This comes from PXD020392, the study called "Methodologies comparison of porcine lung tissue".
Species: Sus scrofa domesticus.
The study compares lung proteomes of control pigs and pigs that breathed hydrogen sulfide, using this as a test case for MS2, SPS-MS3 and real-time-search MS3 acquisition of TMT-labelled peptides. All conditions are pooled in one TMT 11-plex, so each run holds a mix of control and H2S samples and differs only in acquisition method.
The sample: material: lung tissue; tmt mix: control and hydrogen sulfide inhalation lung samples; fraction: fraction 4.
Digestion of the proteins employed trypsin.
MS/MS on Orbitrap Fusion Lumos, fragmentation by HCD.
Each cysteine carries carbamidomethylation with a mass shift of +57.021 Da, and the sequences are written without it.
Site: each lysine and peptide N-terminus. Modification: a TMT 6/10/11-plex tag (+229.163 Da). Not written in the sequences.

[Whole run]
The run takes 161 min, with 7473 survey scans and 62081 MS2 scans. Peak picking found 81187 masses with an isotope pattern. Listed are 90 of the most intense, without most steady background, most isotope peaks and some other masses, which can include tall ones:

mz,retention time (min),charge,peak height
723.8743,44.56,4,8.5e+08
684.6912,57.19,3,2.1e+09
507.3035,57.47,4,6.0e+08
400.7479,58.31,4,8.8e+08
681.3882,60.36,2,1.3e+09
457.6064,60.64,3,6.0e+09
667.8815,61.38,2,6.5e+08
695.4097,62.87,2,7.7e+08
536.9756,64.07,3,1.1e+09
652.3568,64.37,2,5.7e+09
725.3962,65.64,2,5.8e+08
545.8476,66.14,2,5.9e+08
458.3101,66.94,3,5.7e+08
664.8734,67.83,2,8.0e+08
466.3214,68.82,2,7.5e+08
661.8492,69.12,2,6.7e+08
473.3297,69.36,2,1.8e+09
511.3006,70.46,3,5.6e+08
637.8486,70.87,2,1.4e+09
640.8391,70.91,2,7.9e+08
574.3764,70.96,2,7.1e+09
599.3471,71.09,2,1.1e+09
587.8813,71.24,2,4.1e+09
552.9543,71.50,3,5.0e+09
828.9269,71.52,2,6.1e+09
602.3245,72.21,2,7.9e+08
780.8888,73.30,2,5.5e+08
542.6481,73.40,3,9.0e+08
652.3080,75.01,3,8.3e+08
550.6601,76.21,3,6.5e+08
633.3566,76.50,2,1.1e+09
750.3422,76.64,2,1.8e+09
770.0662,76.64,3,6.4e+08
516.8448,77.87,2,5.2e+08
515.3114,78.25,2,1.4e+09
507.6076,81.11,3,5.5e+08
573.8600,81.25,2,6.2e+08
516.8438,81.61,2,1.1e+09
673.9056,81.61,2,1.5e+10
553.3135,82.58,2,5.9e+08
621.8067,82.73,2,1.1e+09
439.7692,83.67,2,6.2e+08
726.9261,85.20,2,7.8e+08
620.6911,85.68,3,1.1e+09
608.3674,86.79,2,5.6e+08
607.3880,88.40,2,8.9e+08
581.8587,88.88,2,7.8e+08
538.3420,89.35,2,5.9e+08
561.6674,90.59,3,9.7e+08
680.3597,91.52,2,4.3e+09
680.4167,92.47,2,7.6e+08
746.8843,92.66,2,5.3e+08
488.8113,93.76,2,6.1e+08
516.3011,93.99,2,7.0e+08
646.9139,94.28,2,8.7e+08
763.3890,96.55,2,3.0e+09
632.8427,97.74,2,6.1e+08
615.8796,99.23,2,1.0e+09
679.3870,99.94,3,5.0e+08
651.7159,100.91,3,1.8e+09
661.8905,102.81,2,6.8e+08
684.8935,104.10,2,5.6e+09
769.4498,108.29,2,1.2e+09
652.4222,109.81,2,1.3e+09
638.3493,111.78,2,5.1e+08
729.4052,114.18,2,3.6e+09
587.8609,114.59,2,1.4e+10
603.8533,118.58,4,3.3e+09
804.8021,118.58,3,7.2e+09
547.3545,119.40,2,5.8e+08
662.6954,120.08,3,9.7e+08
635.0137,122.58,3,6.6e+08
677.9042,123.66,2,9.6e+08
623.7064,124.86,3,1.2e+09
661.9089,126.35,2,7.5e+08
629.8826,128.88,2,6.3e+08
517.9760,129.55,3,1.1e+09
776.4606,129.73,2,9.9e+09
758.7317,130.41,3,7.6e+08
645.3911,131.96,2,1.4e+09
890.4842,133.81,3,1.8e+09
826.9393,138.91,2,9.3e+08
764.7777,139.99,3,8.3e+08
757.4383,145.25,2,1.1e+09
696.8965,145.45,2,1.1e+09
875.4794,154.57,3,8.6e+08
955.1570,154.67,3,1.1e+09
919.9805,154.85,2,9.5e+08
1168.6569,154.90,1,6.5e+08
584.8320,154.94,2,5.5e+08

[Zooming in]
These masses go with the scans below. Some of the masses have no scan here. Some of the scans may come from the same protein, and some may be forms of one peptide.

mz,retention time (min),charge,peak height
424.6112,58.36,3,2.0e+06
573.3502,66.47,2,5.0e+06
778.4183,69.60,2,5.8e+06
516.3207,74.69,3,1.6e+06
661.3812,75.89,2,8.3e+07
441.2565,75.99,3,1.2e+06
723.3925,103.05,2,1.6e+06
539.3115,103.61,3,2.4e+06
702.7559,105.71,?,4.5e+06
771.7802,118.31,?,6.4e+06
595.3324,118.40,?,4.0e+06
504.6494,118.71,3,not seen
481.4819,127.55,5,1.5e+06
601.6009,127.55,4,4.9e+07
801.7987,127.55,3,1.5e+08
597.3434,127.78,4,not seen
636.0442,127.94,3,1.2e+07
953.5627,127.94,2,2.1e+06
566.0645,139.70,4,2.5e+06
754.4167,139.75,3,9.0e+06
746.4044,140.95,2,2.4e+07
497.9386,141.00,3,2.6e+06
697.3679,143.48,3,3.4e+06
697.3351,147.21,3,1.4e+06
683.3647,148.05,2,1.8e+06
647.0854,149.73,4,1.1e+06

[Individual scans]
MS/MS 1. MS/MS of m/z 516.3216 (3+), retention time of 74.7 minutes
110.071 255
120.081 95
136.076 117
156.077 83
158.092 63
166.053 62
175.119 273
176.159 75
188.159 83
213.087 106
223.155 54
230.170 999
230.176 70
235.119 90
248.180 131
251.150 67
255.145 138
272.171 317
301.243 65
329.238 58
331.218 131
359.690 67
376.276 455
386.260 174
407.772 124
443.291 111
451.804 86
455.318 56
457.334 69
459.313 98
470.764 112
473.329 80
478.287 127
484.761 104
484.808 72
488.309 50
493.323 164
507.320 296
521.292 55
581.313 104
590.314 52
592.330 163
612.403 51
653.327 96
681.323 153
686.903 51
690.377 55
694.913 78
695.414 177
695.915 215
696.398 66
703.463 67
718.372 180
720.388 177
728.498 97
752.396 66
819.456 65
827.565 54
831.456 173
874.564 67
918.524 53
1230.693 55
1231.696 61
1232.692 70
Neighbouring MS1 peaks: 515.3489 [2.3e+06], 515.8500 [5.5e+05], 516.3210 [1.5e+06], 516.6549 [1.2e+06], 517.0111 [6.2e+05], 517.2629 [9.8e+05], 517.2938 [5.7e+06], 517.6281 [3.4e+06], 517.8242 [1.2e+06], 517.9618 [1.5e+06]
Interpreted peaks: 175.119 is y1; 272.171 is y2; 728.498 is y4; 827.565 is y5; 331.218 is b1; 478.287 is b2; 592.330 is b3; 720.388 is b4; 819.456 is b5; 918.524 is b6; 158.092 is y1-NH3; 255.145 is y2-NH3; 612.403 is y3-NH3; 120.081 is imm F; 230.170 is cleaved tag
Call: TFNQVVKPR (prob. 99%)
Source protein: G-patch domain and KOW motifs-containing protein (GPKOW, A0A8D0K233)

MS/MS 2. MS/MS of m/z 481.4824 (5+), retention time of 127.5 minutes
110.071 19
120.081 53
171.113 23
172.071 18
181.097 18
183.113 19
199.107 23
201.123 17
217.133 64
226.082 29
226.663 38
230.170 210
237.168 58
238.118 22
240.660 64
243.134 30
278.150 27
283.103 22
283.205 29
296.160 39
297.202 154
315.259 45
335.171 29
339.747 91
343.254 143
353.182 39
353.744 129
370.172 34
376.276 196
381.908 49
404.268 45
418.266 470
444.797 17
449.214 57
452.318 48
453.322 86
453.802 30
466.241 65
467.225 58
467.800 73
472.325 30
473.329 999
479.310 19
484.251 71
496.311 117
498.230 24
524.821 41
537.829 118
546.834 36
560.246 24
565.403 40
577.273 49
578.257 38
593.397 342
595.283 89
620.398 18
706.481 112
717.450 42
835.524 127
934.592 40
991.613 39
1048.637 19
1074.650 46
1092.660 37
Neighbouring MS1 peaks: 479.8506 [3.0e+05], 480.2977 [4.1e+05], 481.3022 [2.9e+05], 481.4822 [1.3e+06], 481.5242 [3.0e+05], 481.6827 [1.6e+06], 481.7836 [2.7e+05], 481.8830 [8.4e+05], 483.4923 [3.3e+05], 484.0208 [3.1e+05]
Interpreted peaks: 376.276 is y1; 473.329 is y2; 237.168 is y2++; 620.398 is y3; 717.450 is y4; 343.254 is b1; 240.660 is b2++; 593.397 is b3; 297.202 is b3++; 706.481 is b4; 353.744 is b4++; 835.524 is b5; 418.266 is b5++; 934.592 is b6; 467.800 is b6++; 991.613 is b7; 496.311 is b7++; 1092.660 is b8; 546.834 is b8++; 1074.650 is b8-H2O; 537.829 is b8-H2O++; 315.259 is a1; 452.318 is a2; 565.403 is a3; 171.113 is int(TP-CO); 172.071 is int(GN); 181.097 is int(TP-H2O); 199.107 is int(TP); 243.134 is int(IE); 278.150 is int(TPP-H2O); 296.160 is int(TPP); 353.182 is int(GTPP); 370.172 is int(PTGN); 467.225 is int(PPTGN); 498.230 is int(PTGNQ); 595.283 is int(PPTGNQ); 110.071 is imm H; 120.081 is imm F; 230.170 is cleaved tag
Call: LHIIEVGTPPTGNQPFPK (prob. 99%)
Source protein: Clathrin heavy chain (A0A4X1SSY6)

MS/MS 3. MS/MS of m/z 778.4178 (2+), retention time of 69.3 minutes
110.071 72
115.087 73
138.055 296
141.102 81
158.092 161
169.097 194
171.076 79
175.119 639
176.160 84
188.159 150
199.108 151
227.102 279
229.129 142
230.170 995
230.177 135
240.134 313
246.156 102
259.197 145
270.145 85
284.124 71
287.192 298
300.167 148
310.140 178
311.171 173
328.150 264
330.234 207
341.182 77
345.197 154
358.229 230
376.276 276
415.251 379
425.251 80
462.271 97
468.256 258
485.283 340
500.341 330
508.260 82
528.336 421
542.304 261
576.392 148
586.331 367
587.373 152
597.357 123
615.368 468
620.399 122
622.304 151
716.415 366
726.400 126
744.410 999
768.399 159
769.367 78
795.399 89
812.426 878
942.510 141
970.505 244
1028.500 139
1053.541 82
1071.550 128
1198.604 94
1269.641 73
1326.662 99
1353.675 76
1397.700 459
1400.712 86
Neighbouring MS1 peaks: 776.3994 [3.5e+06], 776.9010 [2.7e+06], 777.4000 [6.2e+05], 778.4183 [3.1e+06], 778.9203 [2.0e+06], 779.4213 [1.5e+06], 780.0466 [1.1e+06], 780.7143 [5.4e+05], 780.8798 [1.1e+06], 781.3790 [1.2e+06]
Interpreted peaks: 175.119 is y1; 246.156 is y2; 485.283 is y5; 586.331 is y6; 812.426 is y8; 1028.500 is y10; 1198.604 is y12; 1269.641 is y13; 287.192 is b1; 358.229 is b2; 415.251 is b3; 528.336 is b4; 615.368 is b5; 744.410 is b6; 970.505 is b8; 1071.550 is b9; 158.092 is y1-NH3; 229.129 is y2-NH3; 300.167 is y3-NH3; 468.256 is y5-NH3; 795.399 is y8-NH3; 597.357 is b5-H2O; 726.400 is b6-H2O; 1053.541 is b9-H2O; 259.197 is a1; 330.234 is a2; 500.341 is a4; 587.373 is a5; 716.415 is a6; 942.510 is a8; 141.102 is int(PA-CO); 169.097 is int(PA); 199.108 is int(TP); 227.102 is int(EP); 240.134 is int(PAA); 270.145 is int(TPA); 310.140 is int(PET-H2O); 311.171 is int(PAAA); 328.150 is int(PET); 341.182 is int(TPAA); 230.170 is cleaved tag
Call: GAGLSEPETPAAAR (prob. 99%)
Source protein: Protein phosphatase 1F (PPM1F, A0A4X1V1E0)

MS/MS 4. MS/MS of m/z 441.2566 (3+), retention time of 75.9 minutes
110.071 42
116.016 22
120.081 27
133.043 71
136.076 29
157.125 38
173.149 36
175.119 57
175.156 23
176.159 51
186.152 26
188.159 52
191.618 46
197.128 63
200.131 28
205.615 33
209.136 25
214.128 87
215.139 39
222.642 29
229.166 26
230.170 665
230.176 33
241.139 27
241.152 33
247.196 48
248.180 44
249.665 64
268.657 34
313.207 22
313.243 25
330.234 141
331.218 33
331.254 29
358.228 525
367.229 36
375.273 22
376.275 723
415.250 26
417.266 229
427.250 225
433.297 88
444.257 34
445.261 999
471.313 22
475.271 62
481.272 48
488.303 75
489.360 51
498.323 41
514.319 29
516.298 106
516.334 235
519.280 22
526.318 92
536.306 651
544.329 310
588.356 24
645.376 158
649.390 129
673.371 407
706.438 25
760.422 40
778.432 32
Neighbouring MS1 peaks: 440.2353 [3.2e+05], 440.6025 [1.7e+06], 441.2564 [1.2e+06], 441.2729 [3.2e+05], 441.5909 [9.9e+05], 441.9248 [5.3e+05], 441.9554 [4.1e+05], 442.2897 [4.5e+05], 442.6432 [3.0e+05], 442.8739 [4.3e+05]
Interpreted peaks: 376.275 is y1; 536.306 is y2; 268.657 is y2++; 649.390 is y3; 778.432 is y4; 358.228 is b1; 445.261 is b2; 544.329 is b3; 673.371 is b4; 519.280 is y2-NH3; 760.422 is y4-H2O; 427.250 is b2-H2O; 526.318 is b3-H2O; 330.234 is a1; 417.266 is a2; 516.334 is a3; 645.376 is a4; 133.043 is imm C(cam); 230.170 is cleaved tag
Call: QSVELCK (prob. 99%)
Source protein: Clathrin heavy chain (A0A4X1SSY6)

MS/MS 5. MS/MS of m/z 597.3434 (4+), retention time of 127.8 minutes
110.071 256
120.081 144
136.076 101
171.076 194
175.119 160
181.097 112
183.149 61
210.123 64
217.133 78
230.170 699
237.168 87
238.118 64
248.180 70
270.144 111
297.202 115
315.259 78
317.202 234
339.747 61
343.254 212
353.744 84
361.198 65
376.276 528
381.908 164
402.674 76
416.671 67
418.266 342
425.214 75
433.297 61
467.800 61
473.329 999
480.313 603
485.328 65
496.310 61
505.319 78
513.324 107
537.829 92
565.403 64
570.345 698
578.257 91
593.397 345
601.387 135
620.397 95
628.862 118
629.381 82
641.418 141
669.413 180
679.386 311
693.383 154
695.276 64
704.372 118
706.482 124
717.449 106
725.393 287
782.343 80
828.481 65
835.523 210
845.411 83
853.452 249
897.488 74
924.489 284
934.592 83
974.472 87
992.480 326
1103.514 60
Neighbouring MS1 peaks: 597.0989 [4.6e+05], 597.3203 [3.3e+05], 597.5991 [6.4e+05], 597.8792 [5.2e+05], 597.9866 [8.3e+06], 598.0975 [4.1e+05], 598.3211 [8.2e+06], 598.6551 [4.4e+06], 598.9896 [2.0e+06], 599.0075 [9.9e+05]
Compared with scan 2, this peptide measures about 17.03 Da lighter. Shared peaks include that scan's b6, b6++, b7++, y1, y2, y2++, y3 and y4.
Interpreted peaks: 376.276 is y1; 473.329 is y2; 237.168 is y2++; 620.397 is y3; 717.449 is y4; 897.488 is y15++; 343.254 is b1; 480.313 is b2; 593.397 is b3; 297.202 is b3++; 706.482 is b4; 353.744 is b4++; 835.523 is b5; 418.266 is b5++; 934.592 is b6; 467.800 is b6++; 496.310 is b7++; 828.481 is y5-NH3; 537.829 is b8-H2O++; 315.259 is a1; 565.403 is a3; 578.257 is int(PPTGN[Ammonia-loss]Q); 110.071 is imm H; 120.081 is imm F; 230.170 is cleaved tag
Call: LHIIEVGTPPTGN[Ammonia-loss]QPFPK (prob. 60%); or LHIIEVGTPPTGNQ[Ammonia-loss]PFPK (prob. 15%)
Same sequence; the site is what is uncertain.
Source protein: Clathrin heavy chain (A0A4X1SSY6), if the peptide is right

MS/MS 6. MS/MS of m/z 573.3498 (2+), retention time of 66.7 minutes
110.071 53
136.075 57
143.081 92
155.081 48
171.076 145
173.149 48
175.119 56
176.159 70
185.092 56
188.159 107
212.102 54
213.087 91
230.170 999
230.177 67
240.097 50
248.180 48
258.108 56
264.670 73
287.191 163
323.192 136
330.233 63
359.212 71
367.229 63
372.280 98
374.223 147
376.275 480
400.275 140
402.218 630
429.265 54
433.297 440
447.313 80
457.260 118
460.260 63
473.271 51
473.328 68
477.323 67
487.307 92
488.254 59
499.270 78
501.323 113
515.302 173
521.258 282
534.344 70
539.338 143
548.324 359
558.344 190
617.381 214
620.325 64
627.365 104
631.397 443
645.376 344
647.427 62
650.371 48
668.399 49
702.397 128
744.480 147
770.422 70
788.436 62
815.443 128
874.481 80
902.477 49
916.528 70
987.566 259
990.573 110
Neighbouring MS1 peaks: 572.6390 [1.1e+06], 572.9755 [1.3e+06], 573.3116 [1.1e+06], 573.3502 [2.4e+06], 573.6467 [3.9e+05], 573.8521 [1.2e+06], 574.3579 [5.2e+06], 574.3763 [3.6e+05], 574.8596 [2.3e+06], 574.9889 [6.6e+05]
Interpreted peaks: 376.275 is y1; 477.323 is y2; 534.344 is y3; 631.397 is y4; 744.480 is y5; 287.191 is b1; 402.218 is b2; 515.302 is b3; 770.422 is b6; 374.223 is a2; 487.307 is a3; 230.170 is cleaved tag
Call: GDLPGTK (prob. 99%)
Source protein: procollagen-proline 4-dioxygenase (P4HA2, A0A4X1UT02)

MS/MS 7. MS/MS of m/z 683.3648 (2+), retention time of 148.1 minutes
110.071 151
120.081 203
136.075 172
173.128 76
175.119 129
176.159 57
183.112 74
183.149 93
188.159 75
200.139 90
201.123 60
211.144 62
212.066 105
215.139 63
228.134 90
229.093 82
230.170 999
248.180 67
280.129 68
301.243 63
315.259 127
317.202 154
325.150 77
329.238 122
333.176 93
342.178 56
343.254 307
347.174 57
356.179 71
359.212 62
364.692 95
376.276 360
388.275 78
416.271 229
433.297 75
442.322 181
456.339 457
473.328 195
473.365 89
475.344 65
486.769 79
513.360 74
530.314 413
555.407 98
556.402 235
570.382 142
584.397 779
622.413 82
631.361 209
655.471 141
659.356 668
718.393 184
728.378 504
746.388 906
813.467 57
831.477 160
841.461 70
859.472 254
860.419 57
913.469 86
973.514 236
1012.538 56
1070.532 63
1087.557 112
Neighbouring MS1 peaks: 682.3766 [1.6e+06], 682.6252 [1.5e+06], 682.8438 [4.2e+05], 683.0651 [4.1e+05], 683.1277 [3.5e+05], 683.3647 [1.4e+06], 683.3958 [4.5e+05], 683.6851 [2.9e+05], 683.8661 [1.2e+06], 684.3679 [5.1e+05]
Interpreted peaks: 317.202 is b1; 416.271 is b2; 530.314 is b3; 659.356 is b4; 746.388 is b5; 859.472 is b6; 973.514 is b7; 1087.557 is b8; 728.378 is b5-H2O; 841.461 is b6-H2O; 1070.532 is b8-NH3; 388.275 is a2; 631.361 is a4; 718.393 is a5; 831.477 is a6; 342.178 is int(LNN); 120.081 is imm F; 230.170 is cleaved tag
Call: SVNESLNNLF (prob. 99%)
Source protein: Clathrin heavy chain (A0A4X1SSY6)

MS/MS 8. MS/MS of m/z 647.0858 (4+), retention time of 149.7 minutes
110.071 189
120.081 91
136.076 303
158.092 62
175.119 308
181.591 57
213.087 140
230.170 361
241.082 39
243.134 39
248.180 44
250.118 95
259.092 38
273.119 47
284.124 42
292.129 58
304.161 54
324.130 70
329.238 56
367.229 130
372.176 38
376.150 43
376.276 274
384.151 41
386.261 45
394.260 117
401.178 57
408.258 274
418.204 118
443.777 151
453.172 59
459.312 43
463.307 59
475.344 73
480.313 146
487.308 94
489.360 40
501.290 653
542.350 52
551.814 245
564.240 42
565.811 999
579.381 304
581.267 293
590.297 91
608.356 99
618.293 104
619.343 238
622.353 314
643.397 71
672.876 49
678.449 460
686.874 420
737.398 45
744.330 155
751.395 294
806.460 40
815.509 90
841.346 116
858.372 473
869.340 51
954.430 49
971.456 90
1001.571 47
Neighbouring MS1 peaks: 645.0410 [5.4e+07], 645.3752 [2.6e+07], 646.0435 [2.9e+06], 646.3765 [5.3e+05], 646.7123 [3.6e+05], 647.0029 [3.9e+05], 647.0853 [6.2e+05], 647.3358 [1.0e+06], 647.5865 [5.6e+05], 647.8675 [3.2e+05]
Interpreted peaks: 175.119 is y1; 418.204 is y3; 581.267 is y4; 744.330 is y5; 858.372 is y6; 971.456 is y7; 367.229 is b1; 480.313 is b2; 579.381 is b3; 678.449 is b4; 815.509 is b5; 408.258 is b5++; 443.777 is b6++; 1001.571 is b7; 501.290 is b7++; 565.811 is b8++; 622.353 is b9++; 686.874 is b10++; 751.395 is b11++; 158.092 is y1-NH3; 273.119 is y2-NH3; 401.178 is y3-NH3; 564.240 is y4-NH3; 841.346 is y6-NH3; 241.082 is int(EE-H2O); 243.134 is int(EL); 259.092 is int(EE); 292.129 is int(YQ); 324.130 is int(HAD); 372.176 is int(ELE); 453.172 is int(HADE); 110.071 is imm H; 136.076 is imm Y; 230.170 is cleaved tag
Call: HIVVHADELEELINYYQDR (prob. 99%)
Source protein: Clathrin heavy chain (A0A4X1SSY6)

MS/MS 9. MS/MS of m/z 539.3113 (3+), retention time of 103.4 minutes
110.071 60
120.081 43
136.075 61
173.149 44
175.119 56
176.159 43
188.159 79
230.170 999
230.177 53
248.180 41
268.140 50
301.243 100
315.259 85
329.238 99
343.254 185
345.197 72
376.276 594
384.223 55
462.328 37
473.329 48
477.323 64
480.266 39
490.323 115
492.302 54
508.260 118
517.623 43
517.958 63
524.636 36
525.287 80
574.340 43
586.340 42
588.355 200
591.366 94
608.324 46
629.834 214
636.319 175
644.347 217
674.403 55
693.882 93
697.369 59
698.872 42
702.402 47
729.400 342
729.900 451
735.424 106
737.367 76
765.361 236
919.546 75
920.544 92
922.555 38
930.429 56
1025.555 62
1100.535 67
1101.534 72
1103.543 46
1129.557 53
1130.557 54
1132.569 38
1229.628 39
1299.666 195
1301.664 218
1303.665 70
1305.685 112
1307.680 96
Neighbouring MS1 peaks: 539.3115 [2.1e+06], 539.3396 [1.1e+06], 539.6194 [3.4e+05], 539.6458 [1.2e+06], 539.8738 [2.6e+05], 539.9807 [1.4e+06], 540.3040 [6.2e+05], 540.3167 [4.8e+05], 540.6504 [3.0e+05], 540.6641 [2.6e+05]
Interpreted peaks: 376.276 is y1; 591.366 is y3; 644.347 is y8++; 329.238 is b1; 480.266 is b2; 1025.555 is b6; 574.340 is y3-NH3; 702.402 is y4-H2O; 301.243 is a1; 120.081 is imm F; 230.170 is cleaved tag
Call: VERLFEQSK plus a sodium ion in place of a proton (+21.982 Da), site not determined (prob. 90%)
Source protein: Spermatogenesis-associated protein 1 C-terminal domain-containing protein (A0A8D1WNB7)

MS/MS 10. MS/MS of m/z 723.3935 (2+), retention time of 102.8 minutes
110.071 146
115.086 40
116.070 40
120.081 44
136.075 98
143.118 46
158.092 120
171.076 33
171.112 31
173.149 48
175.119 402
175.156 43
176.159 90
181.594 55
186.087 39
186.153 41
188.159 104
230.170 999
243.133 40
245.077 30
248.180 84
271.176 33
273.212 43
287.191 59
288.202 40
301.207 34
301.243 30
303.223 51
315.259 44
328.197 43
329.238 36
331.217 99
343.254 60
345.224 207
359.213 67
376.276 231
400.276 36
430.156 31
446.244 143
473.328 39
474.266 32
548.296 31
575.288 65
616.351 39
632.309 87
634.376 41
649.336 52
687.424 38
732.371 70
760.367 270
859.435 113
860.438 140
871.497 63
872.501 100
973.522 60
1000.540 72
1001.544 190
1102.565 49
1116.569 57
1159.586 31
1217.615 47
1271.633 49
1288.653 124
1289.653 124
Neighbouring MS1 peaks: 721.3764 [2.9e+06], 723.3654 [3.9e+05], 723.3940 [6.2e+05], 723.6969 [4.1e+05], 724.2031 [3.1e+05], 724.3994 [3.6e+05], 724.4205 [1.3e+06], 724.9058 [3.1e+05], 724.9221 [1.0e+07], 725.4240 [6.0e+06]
Interpreted peaks: 175.119 is y1; 288.202 is y2; 345.224 is y3; 474.266 is y4; 871.497 is y8; 1000.540 is y9; 331.217 is b1; 446.244 is b2; 575.288 is b3; 632.309 is b4; 760.367 is b5; 859.435 is b6; 158.092 is y1-NH3; 271.176 is y2-NH3; 328.197 is y3-NH3; 303.223 is a1; 732.371 is a5; 430.156 is int(DEGQ); 230.170 is cleaved tag
Call: TDEGQVLEGLR (prob. 99%)
Source protein: G-patch domain and KOW motifs-containing protein (GPKOW, A0A8D0K233)

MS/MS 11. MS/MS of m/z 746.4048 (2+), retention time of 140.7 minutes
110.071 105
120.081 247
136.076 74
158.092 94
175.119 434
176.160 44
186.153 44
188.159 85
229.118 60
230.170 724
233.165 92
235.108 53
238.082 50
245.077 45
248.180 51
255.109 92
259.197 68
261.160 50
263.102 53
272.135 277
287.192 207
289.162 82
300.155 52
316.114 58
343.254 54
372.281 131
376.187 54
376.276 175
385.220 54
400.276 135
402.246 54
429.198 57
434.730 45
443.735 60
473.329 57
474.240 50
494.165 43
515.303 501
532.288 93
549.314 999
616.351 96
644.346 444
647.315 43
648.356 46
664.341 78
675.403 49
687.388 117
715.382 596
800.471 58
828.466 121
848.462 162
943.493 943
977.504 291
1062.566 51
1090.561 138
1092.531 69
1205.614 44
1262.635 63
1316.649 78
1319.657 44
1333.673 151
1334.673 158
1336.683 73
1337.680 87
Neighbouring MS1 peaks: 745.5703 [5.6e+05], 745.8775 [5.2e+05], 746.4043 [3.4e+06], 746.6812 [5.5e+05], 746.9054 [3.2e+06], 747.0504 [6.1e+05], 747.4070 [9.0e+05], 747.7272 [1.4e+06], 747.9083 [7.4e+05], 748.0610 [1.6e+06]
Interpreted peaks: 175.119 is y1; 289.162 is y2; 402.246 is y3; 549.314 is y4; 664.341 is y5; 848.462 is y7; 977.504 is y8; 1092.531 is y9; 1205.614 is y10; 287.192 is b1; 400.276 is b2; 515.303 is b3; 644.346 is b4; 715.382 is b5; 828.466 is b6; 943.493 is b7; 1090.561 is b8; 158.092 is y1-NH3; 272.135 is y2-NH3; 385.220 is y3-NH3; 532.288 is y4-NH3; 647.315 is y5-NH3; 259.197 is a1; 372.281 is a2; 616.351 is a4; 687.388 is a5; 800.471 is a6; 1062.566 is a8; 229.118 is int(LD); 233.165 is int(FI-CO); 235.108 is int(DF-CO); 245.077 is int(DE); 261.160 is int(FI); 263.102 is int(DF); 300.155 is int(AID); 316.114 is int(DEA); 376.187 is int(IDF); 429.198 is int(LDEA); 120.081 is imm F; 230.170 is cleaved tag
Call: GLDEAIDFINR (prob. 99%)
Source protein: aldehyde dehydrogenase [NAD(P)(+)] (ALDH3B1, A0A8D0TLL1)

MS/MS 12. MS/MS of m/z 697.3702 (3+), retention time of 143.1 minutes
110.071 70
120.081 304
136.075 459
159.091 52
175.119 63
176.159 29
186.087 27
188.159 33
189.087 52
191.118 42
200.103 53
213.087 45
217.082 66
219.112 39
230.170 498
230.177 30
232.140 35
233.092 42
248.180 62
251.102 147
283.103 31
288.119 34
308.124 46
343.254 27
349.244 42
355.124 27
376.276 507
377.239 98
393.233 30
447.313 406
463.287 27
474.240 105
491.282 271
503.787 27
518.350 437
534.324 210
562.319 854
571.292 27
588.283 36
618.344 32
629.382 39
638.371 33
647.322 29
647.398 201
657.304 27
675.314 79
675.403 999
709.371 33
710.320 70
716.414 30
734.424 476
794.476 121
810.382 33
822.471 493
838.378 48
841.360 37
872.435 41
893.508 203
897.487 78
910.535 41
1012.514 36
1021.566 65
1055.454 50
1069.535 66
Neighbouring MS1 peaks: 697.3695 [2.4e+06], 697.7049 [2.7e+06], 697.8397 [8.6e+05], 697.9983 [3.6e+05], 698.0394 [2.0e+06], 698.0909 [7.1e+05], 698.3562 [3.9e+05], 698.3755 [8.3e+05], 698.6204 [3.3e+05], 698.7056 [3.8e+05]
Interpreted peaks: 376.276 is y1; 447.313 is y2; 518.350 is y3; 647.398 is y4; 734.424 is y5; 897.487 is y6; 1012.514 is y7; 1069.535 is y8; 377.239 is b1; 491.282 is b2; 562.319 is b3; 675.403 is b4; 822.471 is b5; 893.508 is b6; 1021.566 is b7; 629.382 is y4-H2O; 716.414 is y5-H2O; 349.244 is a1; 463.287 is a2; 534.324 is a3; 794.476 is a5; 186.087 is int(NA); 189.087 is int(SE-CO); 191.118 is int(FA-CO); 200.103 is int(AQ); 217.082 is int(SE); 219.112 is int(FA); 233.092 is int(YS-H2O); 251.102 is int(YS); 288.119 is int(SEA); 120.081 is imm F; 136.075 is imm Y; 230.170 is cleaved tag
Call: FNALFAQGN[Deamidated]YSEAAK (prob. 99%)
Source protein: Clathrin heavy chain (A0A4X1SSY6)

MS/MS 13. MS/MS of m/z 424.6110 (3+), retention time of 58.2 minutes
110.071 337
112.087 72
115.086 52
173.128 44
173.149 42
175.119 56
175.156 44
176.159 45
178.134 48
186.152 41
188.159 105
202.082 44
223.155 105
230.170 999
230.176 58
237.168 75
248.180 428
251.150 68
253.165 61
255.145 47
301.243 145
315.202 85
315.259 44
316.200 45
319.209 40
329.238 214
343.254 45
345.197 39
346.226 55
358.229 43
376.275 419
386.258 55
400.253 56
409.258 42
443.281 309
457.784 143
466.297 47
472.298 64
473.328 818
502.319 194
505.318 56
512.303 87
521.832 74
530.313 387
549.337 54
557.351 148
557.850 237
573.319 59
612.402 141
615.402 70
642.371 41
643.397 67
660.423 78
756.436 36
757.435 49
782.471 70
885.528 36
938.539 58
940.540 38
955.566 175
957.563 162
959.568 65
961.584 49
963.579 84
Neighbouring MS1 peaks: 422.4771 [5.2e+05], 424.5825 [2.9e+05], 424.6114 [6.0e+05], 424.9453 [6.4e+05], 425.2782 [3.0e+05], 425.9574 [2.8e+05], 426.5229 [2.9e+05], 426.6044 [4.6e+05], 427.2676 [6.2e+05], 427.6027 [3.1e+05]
Interpreted peaks: 376.275 is y1; 473.328 is y2; 237.168 is y2++; 472.298 is y6++; 315.202 is y6+++; 329.238 is b1; 443.281 is b2; 530.313 is b3; 643.397 is b4; 400.253 is b5++; 612.402 is y3-NH3; 512.303 is b3-H2O; 782.471 is b5-NH3; 301.243 is a1; 502.319 is a3; 615.402 is a4; 112.087 is imm R-NH3; 230.170 is cleaved tag
Call: VNSLRPK (prob. 99%)
Source protein: G-patch domain and KOW motifs-containing protein (GPKOW, A0A8D0K233)

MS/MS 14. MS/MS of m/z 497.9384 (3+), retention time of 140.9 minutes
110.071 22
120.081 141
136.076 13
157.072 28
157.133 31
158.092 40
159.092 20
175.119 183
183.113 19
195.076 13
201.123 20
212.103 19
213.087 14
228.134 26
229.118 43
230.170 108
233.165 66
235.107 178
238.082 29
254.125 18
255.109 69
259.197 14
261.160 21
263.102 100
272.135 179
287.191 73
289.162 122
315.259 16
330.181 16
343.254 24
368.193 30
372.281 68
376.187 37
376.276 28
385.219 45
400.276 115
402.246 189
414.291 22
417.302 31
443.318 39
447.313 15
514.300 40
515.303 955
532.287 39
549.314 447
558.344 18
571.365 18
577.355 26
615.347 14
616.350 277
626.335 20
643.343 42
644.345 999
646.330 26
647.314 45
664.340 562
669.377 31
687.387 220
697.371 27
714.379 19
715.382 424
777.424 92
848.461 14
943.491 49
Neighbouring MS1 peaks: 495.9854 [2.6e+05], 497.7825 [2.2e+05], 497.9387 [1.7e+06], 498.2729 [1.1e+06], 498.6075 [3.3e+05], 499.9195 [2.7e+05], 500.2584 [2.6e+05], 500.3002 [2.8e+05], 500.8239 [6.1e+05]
Same neutral mass as scan 11, at another charge and at about the same time. Shared peaks include scan 11's b5, b7, y1, y2, y3, y4, y5 and y7.
Interpreted peaks: 175.119 is y1; 289.162 is y2; 402.246 is y3; 549.314 is y4; 664.340 is y5; 777.424 is y6; 848.461 is y7; 287.191 is b1; 400.276 is b2; 515.303 is b3; 644.345 is b4; 715.382 is b5; 943.491 is b7; 158.092 is y1-NH3; 272.135 is y2-NH3; 385.219 is y3-NH3; 532.287 is y4-NH3; 646.330 is y5-H2O; 647.314 is y5-NH3; 626.335 is b4-H2O; 697.371 is b5-H2O; 259.197 is a1; 372.281 is a2; 616.350 is a4; 687.387 is a5; 201.123 is int(LD-CO); 228.134 is int(IN); 229.118 is int(LD); 233.165 is int(FI-CO); 235.107 is int(DF-CO); 261.160 is int(FI); 263.102 is int(DF); 376.187 is int(IDF); 120.081 is imm F; 230.170 is cleaved tag
Call: GLDEAIDFINR (prob. 99%)
Source protein: aldehyde dehydrogenase [NAD(P)(+)] (ALDH3B1, A0A8D0TLL1)

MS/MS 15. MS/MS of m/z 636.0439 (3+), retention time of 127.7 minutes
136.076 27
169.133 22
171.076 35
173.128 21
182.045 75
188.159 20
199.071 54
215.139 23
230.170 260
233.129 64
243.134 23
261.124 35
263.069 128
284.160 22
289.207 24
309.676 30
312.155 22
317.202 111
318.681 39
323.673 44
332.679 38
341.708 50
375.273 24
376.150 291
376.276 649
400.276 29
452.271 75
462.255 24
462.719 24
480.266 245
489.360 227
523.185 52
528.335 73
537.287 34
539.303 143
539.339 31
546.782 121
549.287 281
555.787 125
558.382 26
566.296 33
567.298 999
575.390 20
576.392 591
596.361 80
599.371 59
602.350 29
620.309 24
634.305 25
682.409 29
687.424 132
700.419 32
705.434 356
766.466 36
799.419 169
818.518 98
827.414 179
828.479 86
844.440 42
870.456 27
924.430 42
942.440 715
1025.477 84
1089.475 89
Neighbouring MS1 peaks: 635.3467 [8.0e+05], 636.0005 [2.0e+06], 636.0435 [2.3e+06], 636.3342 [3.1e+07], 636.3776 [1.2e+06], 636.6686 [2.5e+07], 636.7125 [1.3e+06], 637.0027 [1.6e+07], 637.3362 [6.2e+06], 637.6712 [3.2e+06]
Interpreted peaks: 376.276 is y1; 539.339 is y2; 596.361 is y3; 766.466 is y5; 400.276 is b2; 528.335 is b3; 599.371 is b4; 700.419 is b5; 828.479 is b6; 682.409 is b5-H2O; 136.076 is imm Y; 230.170 is cleaved tag
Call: GLQATQLAQGLGYK (prob. 90%)
Source protein: Rhodanese domain-containing protein (A0A8D0NGJ4)
Probably mixed in: SYSPYDM[Oxidation]LESIK (3+), giving 480.266 is b2; 489.360 is y2; 567.298 is b3; 576.392 is y3; 705.434 is y4; 818.518 is y5; 827.414 is b5; 942.440 is b6; 1089.475 is b7

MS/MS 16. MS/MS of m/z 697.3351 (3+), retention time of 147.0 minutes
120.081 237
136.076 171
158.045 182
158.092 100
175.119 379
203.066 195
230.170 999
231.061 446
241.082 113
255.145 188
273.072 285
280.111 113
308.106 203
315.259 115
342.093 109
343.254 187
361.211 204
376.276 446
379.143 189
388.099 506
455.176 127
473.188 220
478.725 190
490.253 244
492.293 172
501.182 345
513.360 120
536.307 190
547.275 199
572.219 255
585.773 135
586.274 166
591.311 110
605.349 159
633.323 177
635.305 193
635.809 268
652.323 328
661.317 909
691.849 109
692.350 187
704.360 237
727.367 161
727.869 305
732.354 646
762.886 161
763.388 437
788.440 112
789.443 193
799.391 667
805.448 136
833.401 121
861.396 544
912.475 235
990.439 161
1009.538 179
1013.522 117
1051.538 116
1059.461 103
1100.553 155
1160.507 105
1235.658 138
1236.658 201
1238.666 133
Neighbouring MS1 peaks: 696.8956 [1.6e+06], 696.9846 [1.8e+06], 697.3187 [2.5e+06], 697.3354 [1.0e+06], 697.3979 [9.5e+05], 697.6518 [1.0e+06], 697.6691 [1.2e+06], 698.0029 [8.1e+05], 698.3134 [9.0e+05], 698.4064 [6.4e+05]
Interpreted peaks: 175.119 is y1; 492.293 is y4; 652.323 is y5; 799.391 is y6; 912.475 is y7; 1013.522 is y8; 1100.553 is y9; 361.211 is b1; 490.253 is b2; 547.275 is b3; 661.317 is b4; 732.354 is b5; 861.396 is b6; 990.439 is b7; 158.092 is y1-NH3; 1059.461 is b8-H2O; 1160.507 is b9-H2O; 633.323 is a4; 704.360 is a5; 833.401 is a6; 379.143 is int(CFA); 455.176 is int(FCF); 120.081 is imm F; 230.170 is cleaved tag
Call: MEGNAEESTLFCFAVR (prob. 99%)
Source protein: Clathrin heavy chain (A0A4X1SSY6)

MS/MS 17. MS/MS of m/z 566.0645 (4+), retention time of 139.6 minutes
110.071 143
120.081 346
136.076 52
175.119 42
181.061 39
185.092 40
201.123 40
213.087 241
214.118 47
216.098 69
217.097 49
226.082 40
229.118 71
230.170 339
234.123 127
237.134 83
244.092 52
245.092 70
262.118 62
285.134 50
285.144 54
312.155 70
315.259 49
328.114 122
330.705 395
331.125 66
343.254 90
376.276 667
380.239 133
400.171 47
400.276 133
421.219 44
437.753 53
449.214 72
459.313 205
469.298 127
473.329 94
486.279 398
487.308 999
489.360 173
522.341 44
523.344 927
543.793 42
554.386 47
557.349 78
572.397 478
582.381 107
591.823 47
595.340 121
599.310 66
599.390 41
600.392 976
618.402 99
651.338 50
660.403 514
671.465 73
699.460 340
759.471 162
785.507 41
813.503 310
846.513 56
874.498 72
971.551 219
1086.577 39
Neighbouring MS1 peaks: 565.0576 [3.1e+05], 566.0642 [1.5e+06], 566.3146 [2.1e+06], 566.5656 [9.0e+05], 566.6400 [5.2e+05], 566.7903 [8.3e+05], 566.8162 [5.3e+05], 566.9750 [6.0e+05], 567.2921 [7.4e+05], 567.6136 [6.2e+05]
Interpreted peaks: 376.276 is y1; 523.344 is y2; 660.403 is y3; 330.705 is y3++; 759.471 is y4; 380.239 is y4++; 874.498 is y5; 437.753 is y5++; 971.551 is y6; 486.279 is y6++; 1086.577 is y7; 543.793 is y7++; 651.338 is y9++; 343.254 is b1; 400.276 is b2; 487.308 is b3; 600.392 is b4; 699.460 is b5; 813.503 is b6; 599.310 is y8-NH3++; 469.298 is b3-H2O; 582.381 is b4-H2O; 315.259 is a1; 459.313 is a3; 572.397 is a4; 671.465 is a5; 785.507 is a6; 185.092 is int(DP-CO); 201.123 is int(SI); 213.087 is int(DP); 214.118 is int(VN); 216.098 is int(SQ); 234.123 is int(NF-CO); 237.134 is int(VH); 244.092 is int(QD); 262.118 is int(NF); 285.134 is int(HF); 312.155 is int(PDV); 328.114 is int(DPD); 331.125 is int(SQD); 449.214 is int(PDVH); 110.071 is imm H; 120.081 is imm F; 230.170 is cleaved tag
Call: LGSIVNFSQDPDVHFK (prob. 99%)
Source protein: Clathrin heavy chain (A0A4X1SSY6)

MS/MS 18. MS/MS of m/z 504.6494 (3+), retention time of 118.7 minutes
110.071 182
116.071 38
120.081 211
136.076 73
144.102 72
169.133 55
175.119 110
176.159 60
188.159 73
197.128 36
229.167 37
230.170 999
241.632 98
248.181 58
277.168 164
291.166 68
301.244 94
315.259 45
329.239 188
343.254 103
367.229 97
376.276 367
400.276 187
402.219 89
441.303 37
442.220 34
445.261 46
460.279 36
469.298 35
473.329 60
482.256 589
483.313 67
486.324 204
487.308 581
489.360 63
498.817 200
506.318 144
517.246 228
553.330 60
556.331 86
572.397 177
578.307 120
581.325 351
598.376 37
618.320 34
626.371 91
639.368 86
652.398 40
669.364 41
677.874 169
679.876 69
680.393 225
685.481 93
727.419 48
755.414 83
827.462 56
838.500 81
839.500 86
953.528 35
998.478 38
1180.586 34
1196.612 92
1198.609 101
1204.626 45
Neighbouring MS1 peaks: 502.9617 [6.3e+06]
Interpreted peaks: 376.276 is y1; 572.397 is y3; 685.481 is y4; 367.229 is b1; 482.256 is b2; 241.632 is b2++; 581.325 is b3; 291.166 is b3++; 680.393 is b4; 827.462 is b5; 441.303 is y2-H2O; 553.330 is a3; 652.398 is a4; 110.071 is imm H; 120.081 is imm F; 230.170 is cleaved tag
Call: HDVVFLIT[Dehydrated]K (prob. 90%)
Source protein: Clathrin heavy chain (A0A4X1SSY6)

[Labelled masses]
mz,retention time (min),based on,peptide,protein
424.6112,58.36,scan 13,VNSLRPK,GPKOW
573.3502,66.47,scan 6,GDLPGTK,P4HA2
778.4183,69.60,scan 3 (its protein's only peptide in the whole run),GAGLSEPETPAAAR,PPM1F (rests on one peptide)
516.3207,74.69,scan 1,TFNQVVKPR,GPKOW
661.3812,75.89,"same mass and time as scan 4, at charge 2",QSVELCK,Clathrin heavy chain (A0A4X1SSY6)
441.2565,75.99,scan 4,QSVELCK,Clathrin heavy chain (A0A4X1SSY6)
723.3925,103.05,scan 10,TDEGQVLEGLR,GPKOW
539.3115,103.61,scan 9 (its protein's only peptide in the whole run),"VERLFEQSK and a sodium ion in place of a proton (+21.982 Da), position not fixed by the fragments",Spermatogenesis-associated protein 1 C-terminal domain-containing protein (A0A8D1WNB7) (rests on one peptide)
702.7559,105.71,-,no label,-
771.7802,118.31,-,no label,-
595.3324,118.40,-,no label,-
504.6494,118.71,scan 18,HDVVFLIT[Dehydrated]K,Clathrin heavy chain (A0A4X1SSY6)
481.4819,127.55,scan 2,LHIIEVGTPPTGNQPFPK,Clathrin heavy chain (A0A4X1SSY6)
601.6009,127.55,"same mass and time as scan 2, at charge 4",LHIIEVGTPPTGNQPFPK,Clathrin heavy chain (A0A4X1SSY6)
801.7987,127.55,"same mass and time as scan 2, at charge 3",LHIIEVGTPPTGNQPFPK,Clathrin heavy chain (A0A4X1SSY6)
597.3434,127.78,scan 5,LHIIEVGTPPTGN[Ammonia-loss]QPFPK (uncertain),"Clathrin heavy chain (A0A4X1SSY6), if the peptide is right"
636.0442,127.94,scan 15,GLQATQLAQGLGYK,Rhodanese domain-containing protein (A0A8D0NGJ4)
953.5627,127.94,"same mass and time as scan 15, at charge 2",GLQATQLAQGLGYK,Rhodanese domain-containing protein (A0A8D0NGJ4)
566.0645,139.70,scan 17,LGSIVNFSQDPDVHFK,Clathrin heavy chain (A0A4X1SSY6)
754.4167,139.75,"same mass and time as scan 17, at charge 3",LGSIVNFSQDPDVHFK,Clathrin heavy chain (A0A4X1SSY6)
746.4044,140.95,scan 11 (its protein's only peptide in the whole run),GLDEAIDFINR,ALDH3B1 (rests on one peptide)
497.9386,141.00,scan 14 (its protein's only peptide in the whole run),GLDEAIDFINR,ALDH3B1 (rests on one peptide)
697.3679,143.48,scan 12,FNALFAQGN[Deamidated]YSEAAK,Clathrin heavy chain (A0A4X1SSY6)
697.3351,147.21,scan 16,MEGNAEESTLFCFAVR,Clathrin heavy chain (A0A4X1SSY6)
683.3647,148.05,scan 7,SVNESLNNLF,Clathrin heavy chain (A0A4X1SSY6)
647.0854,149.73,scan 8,HIVVHADELEELINYYQDR,Clathrin heavy chain (A0A4X1SSY6)

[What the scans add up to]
- Scans 1, 10 and 13: 3 peptides of G-patch domain and KOW motifs-containing protein (GPKOW, A0A8D0K233). These scans cover residues 216-231 and 434-444 of its 514 residues.
- Scans 2, 4, 7, 8, 12, 16, 17 and 18: 8 peptides of Clathrin heavy chain (A0A4X1SSY6). These scans cover residues 300-315, 322-339, 364-372, 462-476, 809-824, 1369-1387, 1556-1565 and 1617-1623 of its 1776 residues. Scan 5 may belong here too.